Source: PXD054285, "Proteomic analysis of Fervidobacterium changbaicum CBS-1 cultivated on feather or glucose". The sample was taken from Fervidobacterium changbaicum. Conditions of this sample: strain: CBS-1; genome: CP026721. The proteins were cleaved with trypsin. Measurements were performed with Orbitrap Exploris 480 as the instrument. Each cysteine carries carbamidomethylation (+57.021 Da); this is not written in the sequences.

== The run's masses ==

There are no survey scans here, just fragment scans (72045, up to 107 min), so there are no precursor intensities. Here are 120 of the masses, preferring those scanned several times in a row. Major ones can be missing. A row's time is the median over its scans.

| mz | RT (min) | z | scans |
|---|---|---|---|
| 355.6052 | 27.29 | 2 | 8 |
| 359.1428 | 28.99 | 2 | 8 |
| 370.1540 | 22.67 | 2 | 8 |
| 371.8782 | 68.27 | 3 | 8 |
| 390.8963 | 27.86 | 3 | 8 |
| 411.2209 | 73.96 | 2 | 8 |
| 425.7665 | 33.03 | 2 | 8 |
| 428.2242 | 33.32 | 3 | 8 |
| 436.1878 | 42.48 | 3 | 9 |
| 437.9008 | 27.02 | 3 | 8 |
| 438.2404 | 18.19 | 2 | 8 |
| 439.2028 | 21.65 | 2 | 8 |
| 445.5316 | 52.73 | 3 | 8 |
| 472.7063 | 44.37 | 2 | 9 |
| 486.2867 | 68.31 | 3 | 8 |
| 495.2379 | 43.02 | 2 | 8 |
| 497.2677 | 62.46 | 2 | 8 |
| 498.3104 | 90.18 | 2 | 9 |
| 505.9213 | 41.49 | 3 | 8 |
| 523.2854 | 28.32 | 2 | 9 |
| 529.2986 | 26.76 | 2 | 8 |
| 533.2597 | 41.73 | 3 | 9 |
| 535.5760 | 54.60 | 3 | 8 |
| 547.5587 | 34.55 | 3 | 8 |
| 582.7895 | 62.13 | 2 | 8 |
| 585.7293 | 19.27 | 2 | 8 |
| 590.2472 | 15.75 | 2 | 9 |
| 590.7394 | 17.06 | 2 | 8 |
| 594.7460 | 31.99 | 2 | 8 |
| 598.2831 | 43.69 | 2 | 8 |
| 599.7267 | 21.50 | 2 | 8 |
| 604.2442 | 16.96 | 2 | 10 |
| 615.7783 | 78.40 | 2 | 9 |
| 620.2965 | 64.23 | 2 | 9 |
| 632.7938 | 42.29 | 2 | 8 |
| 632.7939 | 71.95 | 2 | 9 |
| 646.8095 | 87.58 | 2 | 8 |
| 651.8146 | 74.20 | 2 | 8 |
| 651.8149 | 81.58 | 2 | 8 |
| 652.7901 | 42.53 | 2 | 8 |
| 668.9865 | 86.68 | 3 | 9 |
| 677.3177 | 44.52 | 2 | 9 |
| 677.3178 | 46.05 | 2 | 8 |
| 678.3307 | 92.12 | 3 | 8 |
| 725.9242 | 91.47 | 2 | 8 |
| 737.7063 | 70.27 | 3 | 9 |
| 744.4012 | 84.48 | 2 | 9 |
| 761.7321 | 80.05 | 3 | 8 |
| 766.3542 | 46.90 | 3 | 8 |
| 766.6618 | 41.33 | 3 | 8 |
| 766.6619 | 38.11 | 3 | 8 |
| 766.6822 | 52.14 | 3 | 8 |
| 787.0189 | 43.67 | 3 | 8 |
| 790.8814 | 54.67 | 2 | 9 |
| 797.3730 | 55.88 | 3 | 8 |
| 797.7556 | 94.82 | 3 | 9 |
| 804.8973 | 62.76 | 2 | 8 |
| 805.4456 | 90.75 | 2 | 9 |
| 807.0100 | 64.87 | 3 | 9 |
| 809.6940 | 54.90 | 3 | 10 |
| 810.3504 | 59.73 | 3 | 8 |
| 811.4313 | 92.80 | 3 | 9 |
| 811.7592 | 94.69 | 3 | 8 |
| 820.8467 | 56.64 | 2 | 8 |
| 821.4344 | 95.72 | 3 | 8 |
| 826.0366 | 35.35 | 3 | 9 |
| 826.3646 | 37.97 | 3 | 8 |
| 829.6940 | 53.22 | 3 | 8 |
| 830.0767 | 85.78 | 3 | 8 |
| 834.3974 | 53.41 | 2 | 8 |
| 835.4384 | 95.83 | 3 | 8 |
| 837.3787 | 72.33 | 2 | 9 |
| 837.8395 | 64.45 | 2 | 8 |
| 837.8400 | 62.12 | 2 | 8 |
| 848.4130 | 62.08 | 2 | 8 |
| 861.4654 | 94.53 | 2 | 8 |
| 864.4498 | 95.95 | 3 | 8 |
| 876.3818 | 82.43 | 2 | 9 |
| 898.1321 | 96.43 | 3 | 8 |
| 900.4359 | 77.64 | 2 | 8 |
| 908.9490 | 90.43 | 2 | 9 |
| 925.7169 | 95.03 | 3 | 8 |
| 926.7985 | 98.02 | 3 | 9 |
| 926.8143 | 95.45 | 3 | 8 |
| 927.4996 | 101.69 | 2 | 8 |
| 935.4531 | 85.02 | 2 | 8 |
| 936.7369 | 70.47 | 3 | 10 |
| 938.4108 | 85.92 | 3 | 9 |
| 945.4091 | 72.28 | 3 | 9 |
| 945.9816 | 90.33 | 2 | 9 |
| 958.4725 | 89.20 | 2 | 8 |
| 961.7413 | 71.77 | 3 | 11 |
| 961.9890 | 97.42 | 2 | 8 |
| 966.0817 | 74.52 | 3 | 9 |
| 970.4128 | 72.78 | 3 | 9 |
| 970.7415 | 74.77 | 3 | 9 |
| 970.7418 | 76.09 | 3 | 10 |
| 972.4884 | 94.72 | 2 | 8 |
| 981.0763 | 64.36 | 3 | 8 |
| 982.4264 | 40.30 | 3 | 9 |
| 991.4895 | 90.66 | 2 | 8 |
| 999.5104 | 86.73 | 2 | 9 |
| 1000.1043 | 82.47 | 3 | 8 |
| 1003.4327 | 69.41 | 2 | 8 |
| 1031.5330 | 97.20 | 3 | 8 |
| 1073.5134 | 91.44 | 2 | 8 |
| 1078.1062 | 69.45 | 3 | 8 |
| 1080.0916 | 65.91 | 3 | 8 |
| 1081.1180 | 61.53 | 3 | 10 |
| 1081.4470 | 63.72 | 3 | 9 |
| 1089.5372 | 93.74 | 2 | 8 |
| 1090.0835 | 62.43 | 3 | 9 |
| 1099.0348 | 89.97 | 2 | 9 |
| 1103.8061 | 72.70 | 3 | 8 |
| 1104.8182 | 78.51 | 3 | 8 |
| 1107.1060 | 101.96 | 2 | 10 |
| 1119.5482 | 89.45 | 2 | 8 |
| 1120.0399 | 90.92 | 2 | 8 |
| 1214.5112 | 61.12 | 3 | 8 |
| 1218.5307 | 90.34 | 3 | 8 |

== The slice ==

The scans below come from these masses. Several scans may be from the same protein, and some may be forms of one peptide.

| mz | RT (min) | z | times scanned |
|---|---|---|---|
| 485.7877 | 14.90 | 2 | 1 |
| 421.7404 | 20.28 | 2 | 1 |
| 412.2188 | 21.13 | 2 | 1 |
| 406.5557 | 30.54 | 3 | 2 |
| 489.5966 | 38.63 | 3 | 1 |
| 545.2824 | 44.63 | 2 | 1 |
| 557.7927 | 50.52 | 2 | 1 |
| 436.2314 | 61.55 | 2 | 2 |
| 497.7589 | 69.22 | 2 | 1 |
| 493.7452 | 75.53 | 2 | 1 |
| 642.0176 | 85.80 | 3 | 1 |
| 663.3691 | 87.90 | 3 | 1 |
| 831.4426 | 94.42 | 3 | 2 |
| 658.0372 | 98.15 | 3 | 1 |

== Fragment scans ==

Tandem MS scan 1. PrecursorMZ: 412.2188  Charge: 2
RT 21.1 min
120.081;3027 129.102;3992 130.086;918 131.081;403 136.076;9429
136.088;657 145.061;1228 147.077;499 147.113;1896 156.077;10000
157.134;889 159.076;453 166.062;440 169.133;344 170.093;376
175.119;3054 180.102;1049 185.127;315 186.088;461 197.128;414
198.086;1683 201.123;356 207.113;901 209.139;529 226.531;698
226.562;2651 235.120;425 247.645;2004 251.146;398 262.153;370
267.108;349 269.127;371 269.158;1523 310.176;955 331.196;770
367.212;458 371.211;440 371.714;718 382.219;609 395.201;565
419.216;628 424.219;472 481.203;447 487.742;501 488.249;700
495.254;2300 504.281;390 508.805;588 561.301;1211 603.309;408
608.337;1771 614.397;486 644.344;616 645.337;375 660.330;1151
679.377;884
Best match: GSALANYK
Conf.: 0.99
Competing matches: none
Fragment ions:
129.102  y1-H2O
130.086  y1-NH3
136.076  immonium Y
145.061  b2
147.113  y1
198.086  b3-H2O
310.176  y2
424.219  y3
495.254  y4
608.337  y5
679.377  y6

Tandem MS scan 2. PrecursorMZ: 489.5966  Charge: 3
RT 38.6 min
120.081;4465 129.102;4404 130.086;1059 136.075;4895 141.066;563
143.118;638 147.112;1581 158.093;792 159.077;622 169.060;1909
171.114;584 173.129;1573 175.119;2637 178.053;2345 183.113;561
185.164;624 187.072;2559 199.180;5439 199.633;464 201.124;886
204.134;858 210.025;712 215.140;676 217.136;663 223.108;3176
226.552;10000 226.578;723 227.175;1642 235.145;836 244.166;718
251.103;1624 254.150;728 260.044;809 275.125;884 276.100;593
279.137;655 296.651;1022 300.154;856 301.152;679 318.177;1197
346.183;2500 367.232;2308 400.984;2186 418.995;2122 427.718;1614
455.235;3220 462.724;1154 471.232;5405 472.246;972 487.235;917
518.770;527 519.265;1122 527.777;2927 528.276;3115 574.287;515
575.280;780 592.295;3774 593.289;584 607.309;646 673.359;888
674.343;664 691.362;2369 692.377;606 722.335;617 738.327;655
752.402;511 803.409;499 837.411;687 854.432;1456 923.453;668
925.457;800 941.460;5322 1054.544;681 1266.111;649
Best match: EGLIISYVHHNGK
Conf.: 0.99
Competing matches: none
Fragment ions:
129.102  y1-H2O
130.086  y1-NH3
136.075  immonium Y
143.118  int. GL-CO
147.112  y1
159.077  a2
169.060  b2-H2O
171.114  int. GL
173.129  int. IS-CO
183.113  int. IS-H2O
187.072  b2
199.180  int. LI-CO
201.124  int. IS
204.134  y2
223.108  int. SY-CO
227.175  int. LI
251.103  int. SY
275.125  int. HH
296.651  y5++
300.154  b3
301.152  y3-NH3
318.177  y3
346.183  y6++
427.718  y7++
455.235  y4
462.724  y8-NH3++
471.232  y8++
518.770  y9-H2O++
519.265  y9-NH3++
527.777  y9++
528.276  y9++ iso1
592.295  y5
674.343  y6-NH3
691.362  y6
854.432  y7
923.453  y8-H2O
941.460  y8
1054.544  y9

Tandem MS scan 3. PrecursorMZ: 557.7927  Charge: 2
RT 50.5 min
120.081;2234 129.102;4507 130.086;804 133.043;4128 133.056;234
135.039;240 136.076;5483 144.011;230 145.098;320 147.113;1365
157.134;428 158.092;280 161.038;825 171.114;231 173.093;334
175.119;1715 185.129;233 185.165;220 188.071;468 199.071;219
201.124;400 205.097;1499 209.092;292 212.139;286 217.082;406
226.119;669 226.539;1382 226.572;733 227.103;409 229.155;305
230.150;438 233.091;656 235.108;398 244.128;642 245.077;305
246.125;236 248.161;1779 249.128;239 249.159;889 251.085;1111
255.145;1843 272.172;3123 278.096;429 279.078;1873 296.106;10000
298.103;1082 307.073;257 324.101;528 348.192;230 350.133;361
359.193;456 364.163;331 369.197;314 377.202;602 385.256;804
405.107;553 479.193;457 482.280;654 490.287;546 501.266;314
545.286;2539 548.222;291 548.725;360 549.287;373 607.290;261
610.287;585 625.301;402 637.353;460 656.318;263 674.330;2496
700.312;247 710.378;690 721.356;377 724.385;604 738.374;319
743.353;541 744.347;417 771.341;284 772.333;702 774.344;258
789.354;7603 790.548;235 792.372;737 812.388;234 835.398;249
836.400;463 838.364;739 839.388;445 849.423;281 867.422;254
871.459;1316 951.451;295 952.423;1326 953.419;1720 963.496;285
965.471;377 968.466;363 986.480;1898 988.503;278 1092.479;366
Best match: KDFSFLETK
Conf.: 0.99
Competing matches: none
Fragment ions:
120.081  immonium F
129.102  y1-H2O
130.086  y1-NH3
147.113  y1
226.119  b2-H2O
227.103  b2-NH3
230.150  y2-H2O
244.128  b2
248.161  y2
359.193  y3-H2O
377.202  y3
490.287  y4
607.290  b5-H2O
625.301  b5
637.353  y5
721.356  b6-NH3
724.385  y6
738.374  b6
867.422  b7
871.459  y7
951.451  b8-NH3
968.466  b8
986.480  y8

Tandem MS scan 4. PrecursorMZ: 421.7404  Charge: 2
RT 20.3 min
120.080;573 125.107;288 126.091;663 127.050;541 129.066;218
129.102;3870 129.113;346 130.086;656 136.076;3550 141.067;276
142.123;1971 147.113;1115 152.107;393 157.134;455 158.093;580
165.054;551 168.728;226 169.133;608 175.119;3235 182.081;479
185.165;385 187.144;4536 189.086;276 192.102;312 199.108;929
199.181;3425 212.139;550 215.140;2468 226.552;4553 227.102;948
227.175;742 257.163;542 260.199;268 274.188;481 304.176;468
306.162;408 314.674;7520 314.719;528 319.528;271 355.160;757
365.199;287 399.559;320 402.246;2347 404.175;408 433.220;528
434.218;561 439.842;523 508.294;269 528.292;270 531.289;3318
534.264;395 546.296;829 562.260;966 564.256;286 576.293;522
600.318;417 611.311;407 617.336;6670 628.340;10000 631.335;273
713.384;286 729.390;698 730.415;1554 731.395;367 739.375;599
Best match: ITPEQVR
Conf.: 0.99
Competing matches: none
Fragment ions:
129.113  immonium R
158.093  y1-NH3
175.119  y1
187.144  a2
199.108  int. TP
215.140  b2
227.102  int. PE
257.163  y2-NH3
274.188  y2
306.162  y5-NH3++
314.674  y5++
355.160  int. PEQ
365.199  y6++
402.246  y3
531.289  y4
611.311  y5-NH3
628.340  y5
729.390  y6

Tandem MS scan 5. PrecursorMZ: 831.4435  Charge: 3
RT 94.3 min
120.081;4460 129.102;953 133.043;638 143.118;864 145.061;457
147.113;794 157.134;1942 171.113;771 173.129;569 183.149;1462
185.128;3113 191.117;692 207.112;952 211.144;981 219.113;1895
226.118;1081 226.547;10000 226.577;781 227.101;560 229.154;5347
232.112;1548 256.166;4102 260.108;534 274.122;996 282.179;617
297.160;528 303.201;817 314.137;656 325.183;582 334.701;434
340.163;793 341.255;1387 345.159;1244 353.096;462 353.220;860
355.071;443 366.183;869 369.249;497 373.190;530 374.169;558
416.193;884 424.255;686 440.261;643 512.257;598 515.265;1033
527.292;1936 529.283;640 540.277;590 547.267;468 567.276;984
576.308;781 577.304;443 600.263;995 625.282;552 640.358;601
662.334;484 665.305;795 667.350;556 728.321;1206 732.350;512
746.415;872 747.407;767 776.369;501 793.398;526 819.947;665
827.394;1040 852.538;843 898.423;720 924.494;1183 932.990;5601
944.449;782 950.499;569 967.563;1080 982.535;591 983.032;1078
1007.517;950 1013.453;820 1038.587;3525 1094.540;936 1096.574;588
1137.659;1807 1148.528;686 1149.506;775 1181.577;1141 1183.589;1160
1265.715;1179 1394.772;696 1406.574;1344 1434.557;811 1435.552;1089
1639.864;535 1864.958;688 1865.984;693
Best match: IAAICVPESSAQQVADLLVSHGVK
Conf.: 0.99
Competing matches: none
Fragment ions:
129.102  y1-H2O
133.043  immonium C(cam)
147.113  y1
157.134  a2
185.128  b2
229.154  y2-NH3
256.166  b3
303.201  y3
341.255  a4
345.159  int. AIC
369.249  b4
373.190  int. ICV
374.169  int. SSAQ
416.193  int. AAIC
440.261  y4
527.292  y5
529.283  b5
600.263  int. PESSAQ
819.947  y16++
852.538  y8
924.494  y18-NH3++
932.990  y18++
967.563  y9
982.535  y19++
983.032  y19++ iso1
1038.587  y10
1137.659  y11
1265.715  y12
1864.958  y18

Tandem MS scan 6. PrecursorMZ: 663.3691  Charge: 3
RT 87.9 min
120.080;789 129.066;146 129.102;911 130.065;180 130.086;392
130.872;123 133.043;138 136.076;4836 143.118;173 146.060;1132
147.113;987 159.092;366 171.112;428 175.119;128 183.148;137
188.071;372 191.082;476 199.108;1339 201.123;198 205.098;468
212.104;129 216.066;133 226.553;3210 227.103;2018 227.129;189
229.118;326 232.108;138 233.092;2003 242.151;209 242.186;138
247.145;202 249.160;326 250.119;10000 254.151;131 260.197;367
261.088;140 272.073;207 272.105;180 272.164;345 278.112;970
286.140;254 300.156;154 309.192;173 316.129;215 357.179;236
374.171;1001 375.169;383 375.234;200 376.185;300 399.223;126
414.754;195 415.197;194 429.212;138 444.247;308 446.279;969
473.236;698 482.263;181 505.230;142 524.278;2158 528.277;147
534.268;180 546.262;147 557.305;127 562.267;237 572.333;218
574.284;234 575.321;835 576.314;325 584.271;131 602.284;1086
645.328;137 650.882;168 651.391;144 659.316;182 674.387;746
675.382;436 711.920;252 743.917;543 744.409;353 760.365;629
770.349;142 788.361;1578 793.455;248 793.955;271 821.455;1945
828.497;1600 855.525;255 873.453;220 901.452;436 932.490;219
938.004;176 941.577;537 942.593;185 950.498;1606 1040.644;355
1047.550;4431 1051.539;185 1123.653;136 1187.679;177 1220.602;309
Best match: IGTMVGELM(ox)VLPLKDLSR
Conf.: 0.90
Competing matches: none
Fragment ions:
143.118  a2
171.112  b2
175.119  y1
254.151  b3-H2O
272.164  b3
375.234  y3
414.754  y7++
473.236  y4-NH3
650.882  y11++
711.920  y13-CH4SO++
743.917  y13++
793.455  y14++
793.955  y14++ iso1
828.497  y7
938.004  y17++
941.577  y8
1040.644  y9
1187.679  y10
Apparently also in the isolation window: NYPEFVEWIK [z=2] - y1 147.113, y2 260.197, b2 278.112, y3 446.279, y4 575.321, y5 674.387, y6 821.455, y7 950.498, y8 1047.550

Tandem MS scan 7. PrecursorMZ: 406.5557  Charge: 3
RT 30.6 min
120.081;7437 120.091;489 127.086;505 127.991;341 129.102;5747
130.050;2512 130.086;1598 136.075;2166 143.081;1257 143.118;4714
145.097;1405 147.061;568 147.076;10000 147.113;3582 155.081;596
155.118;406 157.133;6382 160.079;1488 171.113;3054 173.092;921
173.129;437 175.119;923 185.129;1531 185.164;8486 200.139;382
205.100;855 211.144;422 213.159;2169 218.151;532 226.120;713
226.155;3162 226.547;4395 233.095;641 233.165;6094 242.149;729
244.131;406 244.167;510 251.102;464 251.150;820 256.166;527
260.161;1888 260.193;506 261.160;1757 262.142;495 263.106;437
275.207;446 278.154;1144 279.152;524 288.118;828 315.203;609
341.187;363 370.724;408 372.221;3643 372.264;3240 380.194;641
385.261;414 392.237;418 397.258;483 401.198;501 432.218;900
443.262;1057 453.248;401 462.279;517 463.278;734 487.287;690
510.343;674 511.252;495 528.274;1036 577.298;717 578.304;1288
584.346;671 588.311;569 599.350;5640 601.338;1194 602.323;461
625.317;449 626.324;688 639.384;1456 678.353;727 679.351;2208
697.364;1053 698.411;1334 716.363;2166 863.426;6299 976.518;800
Best match: VAAIFDNDPKK
Conf.: 0.99
Competing matches: none
Fragment ions:
120.081  immonium F
129.102  y1-H2O
130.086  y1-NH3
143.118  a2
147.113  y1
171.113  b2
242.149  b3
256.166  int. AAI
275.207  y2
372.264  y3
432.218  y7++
487.287  y4
601.338  y5
716.363  y6
863.426  y7
976.518  y8

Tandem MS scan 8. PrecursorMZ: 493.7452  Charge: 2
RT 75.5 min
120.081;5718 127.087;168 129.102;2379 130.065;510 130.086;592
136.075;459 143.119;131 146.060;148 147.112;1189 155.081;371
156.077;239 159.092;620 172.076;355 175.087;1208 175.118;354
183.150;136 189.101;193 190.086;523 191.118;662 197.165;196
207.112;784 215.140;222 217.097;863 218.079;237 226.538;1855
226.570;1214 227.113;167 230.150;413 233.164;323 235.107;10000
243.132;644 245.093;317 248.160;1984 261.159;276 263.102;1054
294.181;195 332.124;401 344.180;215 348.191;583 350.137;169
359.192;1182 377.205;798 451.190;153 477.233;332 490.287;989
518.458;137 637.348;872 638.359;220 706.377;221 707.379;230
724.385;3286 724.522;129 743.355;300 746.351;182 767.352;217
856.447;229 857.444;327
Against scan 3, the neutral mass is about 128.09 Da lighter. The peaks in common include that scan's y1, y2, y3, y4, y5 and y6.
Best match: DFSFLETK
Conf.: 0.99
Competing matches: none
Fragment ions:
120.081  immonium F
129.102  y1-H2O
130.086  y1-NH3
147.112  y1
215.140  int. LE-CO
230.150  y2-H2O
233.164  int. FL-CO
235.107  a2
243.132  int. LE
245.093  b2-H2O
248.160  y2
261.159  int. FL
263.102  b2
332.124  b3-H2O
344.180  int. LET
348.191  int. SFL
350.137  b3
359.192  y3-H2O
377.205  y3
477.233  int. SFLE
490.287  y4
637.348  y5
706.377  y6-H2O
724.385  y6

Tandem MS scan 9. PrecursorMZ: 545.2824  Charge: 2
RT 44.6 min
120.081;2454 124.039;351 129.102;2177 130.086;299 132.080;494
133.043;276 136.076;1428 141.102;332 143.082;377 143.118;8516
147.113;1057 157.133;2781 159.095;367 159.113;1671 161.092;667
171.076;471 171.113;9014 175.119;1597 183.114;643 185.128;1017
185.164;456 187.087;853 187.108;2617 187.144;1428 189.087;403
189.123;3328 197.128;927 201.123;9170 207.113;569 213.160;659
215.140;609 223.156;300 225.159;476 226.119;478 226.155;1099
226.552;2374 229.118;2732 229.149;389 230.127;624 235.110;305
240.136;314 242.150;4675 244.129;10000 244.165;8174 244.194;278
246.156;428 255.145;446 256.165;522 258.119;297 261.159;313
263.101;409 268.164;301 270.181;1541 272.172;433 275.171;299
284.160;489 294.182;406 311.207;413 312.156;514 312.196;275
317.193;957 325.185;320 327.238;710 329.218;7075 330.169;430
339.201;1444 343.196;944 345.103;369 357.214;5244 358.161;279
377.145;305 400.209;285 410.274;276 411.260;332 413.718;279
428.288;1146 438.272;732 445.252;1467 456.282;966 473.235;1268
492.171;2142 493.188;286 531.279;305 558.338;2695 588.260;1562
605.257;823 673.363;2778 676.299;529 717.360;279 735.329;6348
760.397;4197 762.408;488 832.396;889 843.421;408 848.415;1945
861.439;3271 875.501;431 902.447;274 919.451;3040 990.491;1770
Relative to scan 7, the neutral mass is about 128.10 Da lighter. Shared peaks include that scan's b2, b3 and y1. Shifted by that mass: that scan's y3 to 244.165 (y2 here), y5 to 473.235 (y4 here), y6 to 588.260 (y5 here), y7 to 735.329 (y6 here), y8 to 848.415 (y7 here).
Best match: VAAIFDNDPK
Conf.: 0.99
Competing matches: none
Fragment ions:
120.081  immonium F
129.102  y1-H2O
130.086  y1-NH3
143.118  a2
147.113  y1
171.113  b2
226.155  y2-H2O
242.150  b3
244.165  y2
256.165  int. AAI
345.103  int. DND
377.145  int. FDN
473.235  y4
492.171  int. FDND
588.260  y5
735.329  y6
848.415  y7
919.451  y8
990.491  y9

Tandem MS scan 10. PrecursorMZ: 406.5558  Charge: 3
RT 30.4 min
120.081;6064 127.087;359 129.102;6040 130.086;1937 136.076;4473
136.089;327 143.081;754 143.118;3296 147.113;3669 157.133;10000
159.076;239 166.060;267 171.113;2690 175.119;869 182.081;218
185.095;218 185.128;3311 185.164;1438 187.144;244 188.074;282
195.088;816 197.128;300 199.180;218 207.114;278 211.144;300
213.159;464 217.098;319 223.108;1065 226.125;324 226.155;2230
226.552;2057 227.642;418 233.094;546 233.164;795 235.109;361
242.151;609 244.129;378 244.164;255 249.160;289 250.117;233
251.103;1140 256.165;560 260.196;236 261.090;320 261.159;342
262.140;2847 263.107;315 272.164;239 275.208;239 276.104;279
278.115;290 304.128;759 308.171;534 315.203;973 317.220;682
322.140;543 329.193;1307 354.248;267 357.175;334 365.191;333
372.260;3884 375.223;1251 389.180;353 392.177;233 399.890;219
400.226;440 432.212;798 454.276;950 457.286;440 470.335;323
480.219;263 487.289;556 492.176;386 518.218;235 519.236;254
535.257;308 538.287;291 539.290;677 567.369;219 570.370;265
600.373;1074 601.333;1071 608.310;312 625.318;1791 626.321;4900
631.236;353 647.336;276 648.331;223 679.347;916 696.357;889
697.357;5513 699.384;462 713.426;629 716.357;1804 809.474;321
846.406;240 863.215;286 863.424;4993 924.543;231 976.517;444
The same precursor as scan 7 and at about the same time. Shared peaks include that scan's y2, y3, y4, y5, y6, y7, y7++ and y8.
Best match: VAAIFDNDPKK
Conf.: 0.99
Competing matches: none
Fragment ions:
120.081  immonium F
129.102  y1-H2O
130.086  y1-NH3
143.118  a2
147.113  y1
171.113  b2
242.151  b3
256.165  int. AAI
275.208  y2
354.248  y3-H2O
372.260  y3
432.212  y7++
487.289  y4
492.176  int. FDND
601.333  y5
716.357  y6
846.406  b8
863.424  y7
976.517  y8
Apparently also in the isolation window: LASYLDK [z=2] - b2 185.128, y2 262.140, y3 375.223, y4 538.287, y5 625.318, y6 696.357

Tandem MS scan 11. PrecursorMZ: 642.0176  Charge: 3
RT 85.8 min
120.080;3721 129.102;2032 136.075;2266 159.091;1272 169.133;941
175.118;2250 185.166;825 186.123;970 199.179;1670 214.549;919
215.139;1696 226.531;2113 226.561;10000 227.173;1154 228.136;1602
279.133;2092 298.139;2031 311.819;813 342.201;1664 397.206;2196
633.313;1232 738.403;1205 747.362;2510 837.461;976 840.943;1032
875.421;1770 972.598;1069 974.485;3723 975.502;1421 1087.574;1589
Best match: ILDVPAEVIVQNEDITR
Conf.: 0.99
Competing matches: none
Fragment ions:
175.118  y1
186.123  y3-H2O++
199.179  a2
227.173  b2
298.139  int. PAE
342.201  b3
397.206  int. VPAE
633.313  y5
738.403  b7
747.362  y6
837.461  b8
875.421  y7
974.485  y8
1087.574  y9

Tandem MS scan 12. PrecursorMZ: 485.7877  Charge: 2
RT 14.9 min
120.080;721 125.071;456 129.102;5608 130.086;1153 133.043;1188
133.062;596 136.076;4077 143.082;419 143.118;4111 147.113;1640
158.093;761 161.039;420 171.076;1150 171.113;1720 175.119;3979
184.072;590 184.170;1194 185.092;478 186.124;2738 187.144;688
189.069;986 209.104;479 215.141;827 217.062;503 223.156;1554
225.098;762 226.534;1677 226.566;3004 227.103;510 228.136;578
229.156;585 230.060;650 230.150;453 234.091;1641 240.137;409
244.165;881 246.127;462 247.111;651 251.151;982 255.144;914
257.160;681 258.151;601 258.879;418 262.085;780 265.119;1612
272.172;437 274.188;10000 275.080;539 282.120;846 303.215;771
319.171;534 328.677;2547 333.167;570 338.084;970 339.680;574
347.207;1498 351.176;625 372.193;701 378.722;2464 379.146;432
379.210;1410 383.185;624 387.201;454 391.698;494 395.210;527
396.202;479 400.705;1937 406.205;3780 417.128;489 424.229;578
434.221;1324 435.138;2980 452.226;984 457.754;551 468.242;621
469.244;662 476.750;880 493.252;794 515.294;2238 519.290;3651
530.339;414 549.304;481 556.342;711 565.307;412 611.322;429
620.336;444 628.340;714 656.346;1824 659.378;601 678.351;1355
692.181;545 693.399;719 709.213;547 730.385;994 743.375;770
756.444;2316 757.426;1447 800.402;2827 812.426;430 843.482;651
Compared with scan 4, the neutral mass is about 128.09 Da heavier. Shared peaks include that scan's b2. Shifted by that mass, divided by the ion's charge: scan 4's y1 to 303.215 (y2 here), y3 to 530.339 (y4 here), y4 to 659.378 (y5 here), y5 to 756.444 (y6 here), y5++ to 378.722 (y6++ here).
Best match: ITPEQVRK
Conf.: 0.60
Competing matches: none
Fragment ions:
129.102  y1-H2O
130.086  y1-NH3
147.113  y1
187.144  a2
215.141  b2
257.160  y4-NH3++
303.215  y2
378.722  y6++
530.339  y4
659.378  y5
756.444  y6

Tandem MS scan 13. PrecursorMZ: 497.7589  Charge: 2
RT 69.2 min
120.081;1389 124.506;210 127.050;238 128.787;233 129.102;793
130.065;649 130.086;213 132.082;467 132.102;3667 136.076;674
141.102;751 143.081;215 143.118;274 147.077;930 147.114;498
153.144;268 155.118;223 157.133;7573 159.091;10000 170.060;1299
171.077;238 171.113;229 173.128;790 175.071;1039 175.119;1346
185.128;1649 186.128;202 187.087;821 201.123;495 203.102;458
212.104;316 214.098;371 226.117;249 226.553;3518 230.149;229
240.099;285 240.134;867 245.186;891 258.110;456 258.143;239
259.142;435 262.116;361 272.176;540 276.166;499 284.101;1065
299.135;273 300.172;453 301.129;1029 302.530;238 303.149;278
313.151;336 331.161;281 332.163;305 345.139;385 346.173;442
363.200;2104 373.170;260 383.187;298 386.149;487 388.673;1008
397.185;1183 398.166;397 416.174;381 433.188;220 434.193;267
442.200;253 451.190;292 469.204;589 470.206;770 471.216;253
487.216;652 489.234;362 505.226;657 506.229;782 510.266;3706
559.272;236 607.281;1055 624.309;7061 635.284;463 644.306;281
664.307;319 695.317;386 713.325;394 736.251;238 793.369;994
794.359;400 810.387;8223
Best match: ALWNFSTR
Conf.: 0.99
Competing matches: none
Fragment ions:
120.081  immonium F
157.133  a2
159.091  immonium W
175.119  y1
185.128  b2
259.142  y2-NH3
262.116  int. NF
272.176  int. LW-CO
276.166  y2
300.172  int. LW
301.129  int. WN
346.173  y3-NH3
363.200  y3
397.185  y6-NH3++
510.266  y4
607.281  y5-NH3
624.309  y5
793.369  y6-NH3
810.387  y6

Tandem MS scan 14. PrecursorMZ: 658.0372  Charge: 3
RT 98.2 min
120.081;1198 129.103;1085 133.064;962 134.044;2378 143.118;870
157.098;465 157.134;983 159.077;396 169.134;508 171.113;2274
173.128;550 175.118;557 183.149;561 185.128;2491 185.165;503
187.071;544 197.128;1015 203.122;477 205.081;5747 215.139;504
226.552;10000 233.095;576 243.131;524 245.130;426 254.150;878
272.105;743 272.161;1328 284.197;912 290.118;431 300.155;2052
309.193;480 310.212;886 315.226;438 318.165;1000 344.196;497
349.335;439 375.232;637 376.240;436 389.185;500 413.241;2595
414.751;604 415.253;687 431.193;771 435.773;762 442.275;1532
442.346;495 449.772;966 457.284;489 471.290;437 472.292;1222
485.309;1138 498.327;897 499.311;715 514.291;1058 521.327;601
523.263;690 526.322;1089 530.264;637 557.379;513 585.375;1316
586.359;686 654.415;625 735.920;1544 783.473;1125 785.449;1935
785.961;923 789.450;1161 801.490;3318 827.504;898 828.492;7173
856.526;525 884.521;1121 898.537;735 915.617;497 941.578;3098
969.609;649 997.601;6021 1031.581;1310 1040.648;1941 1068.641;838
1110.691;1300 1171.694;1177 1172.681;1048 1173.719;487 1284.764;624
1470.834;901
Relative to scan 6, the neutral mass is about 16.00 Da lighter. Shared peaks include that scan's b2, b3, y1, y3, y7, y7++, y8 and y9. Shifted by that mass, divided by the ion's charge: that scan's y10 to 1171.694, y13++ to 735.920, y14++ to 785.449.
Best match: IGTMVGELMVLPLKDLSR
Conf.: 0.99
Competing matches: none
Fragment ions:
143.118  a2
171.113  b2
175.118  y1
254.150  b3-H2O
272.105  int. GTM-H2O
272.161  b3
290.118  int. GTM
300.155  int. GEL
310.212  int. VLP
375.232  y3
389.185  int. GTMV
414.751  y7++
431.193  int. GELM
457.284  int. LMVL
471.290  y8++
735.920  y13++
785.449  y14++
828.492  y7
941.578  y8
1040.648  y9
1171.694  y10
1284.764  y11
1470.834  y13

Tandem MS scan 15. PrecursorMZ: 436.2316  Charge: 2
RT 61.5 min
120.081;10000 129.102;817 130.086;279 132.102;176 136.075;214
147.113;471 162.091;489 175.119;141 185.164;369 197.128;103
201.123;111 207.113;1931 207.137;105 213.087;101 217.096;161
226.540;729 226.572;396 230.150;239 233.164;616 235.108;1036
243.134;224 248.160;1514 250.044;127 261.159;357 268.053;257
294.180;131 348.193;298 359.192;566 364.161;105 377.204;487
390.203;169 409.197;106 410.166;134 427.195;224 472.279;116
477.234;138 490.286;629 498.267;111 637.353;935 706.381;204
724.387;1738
Against scan 8, the neutral mass is about 115.03 Da lighter. Recurring here: that scan's y1, y2, y3, y4, y5 and y6. Moved by the same mass: that scan's b3 to 235.108 (b2 here).
Best match: FSFLETK
Conf.: 0.99
Competing matches: none
Fragment ions:
120.081  immonium F
129.102  y1-H2O
130.086  y1-NH3
147.113  y1
207.113  a2
217.096  b2-H2O
230.150  y2-H2O
233.164  int. FL-CO
235.108  b2
243.134  int. LE
248.160  y2
261.159  int. FL
348.193  int. SFL
359.192  y3-H2O
364.161  b3-H2O
377.204  y3
390.203  int. FLE
472.279  y4-H2O
477.234  int. SFLE
490.286  y4
637.353  y5
706.381  y6-H2O
724.387  y6

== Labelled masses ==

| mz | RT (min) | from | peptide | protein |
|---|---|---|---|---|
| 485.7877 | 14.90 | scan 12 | ITPEQVRK (uncertain) | rex, if the peptide is right |
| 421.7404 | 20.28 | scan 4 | ITPEQVR | rex |
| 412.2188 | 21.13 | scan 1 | GSALANYK | rex |
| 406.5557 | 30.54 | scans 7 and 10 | VAAIFDNDPKK | rex |
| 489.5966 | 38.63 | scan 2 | EGLIISYVHHNGK | - |
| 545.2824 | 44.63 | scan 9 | VAAIFDNDPK | rex |
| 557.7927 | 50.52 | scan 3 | KDFSFLETK | rex |
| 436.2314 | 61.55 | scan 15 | FSFLETK | rex |
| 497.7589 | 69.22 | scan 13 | ALWNFSTR | rex |
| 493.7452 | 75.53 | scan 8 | DFSFLETK | rex |
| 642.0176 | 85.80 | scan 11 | ILDVPAEVIVQNEDITR | rex |
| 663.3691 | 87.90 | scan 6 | IGTMVGELM(ox)VLPLKDLSR | rex |
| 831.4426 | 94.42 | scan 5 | IAAICVPESSAQQVADLLVSHGVK | rex |
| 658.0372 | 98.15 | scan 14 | IGTMVGELMVLPLKDLSR | rex |

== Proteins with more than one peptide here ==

- Scans 1, 3, 4, 5, 6, 7, 8, 9, 10, 11, 13, 14 and 15: 11 peptides of Redox-sensing transcriptional repressor Rex (rex, A0ABX5QQC0). These scans cover residues 49-64, 101-108, 117-145 and 154-202 of its 231 residues. Scan 12 may belong here too.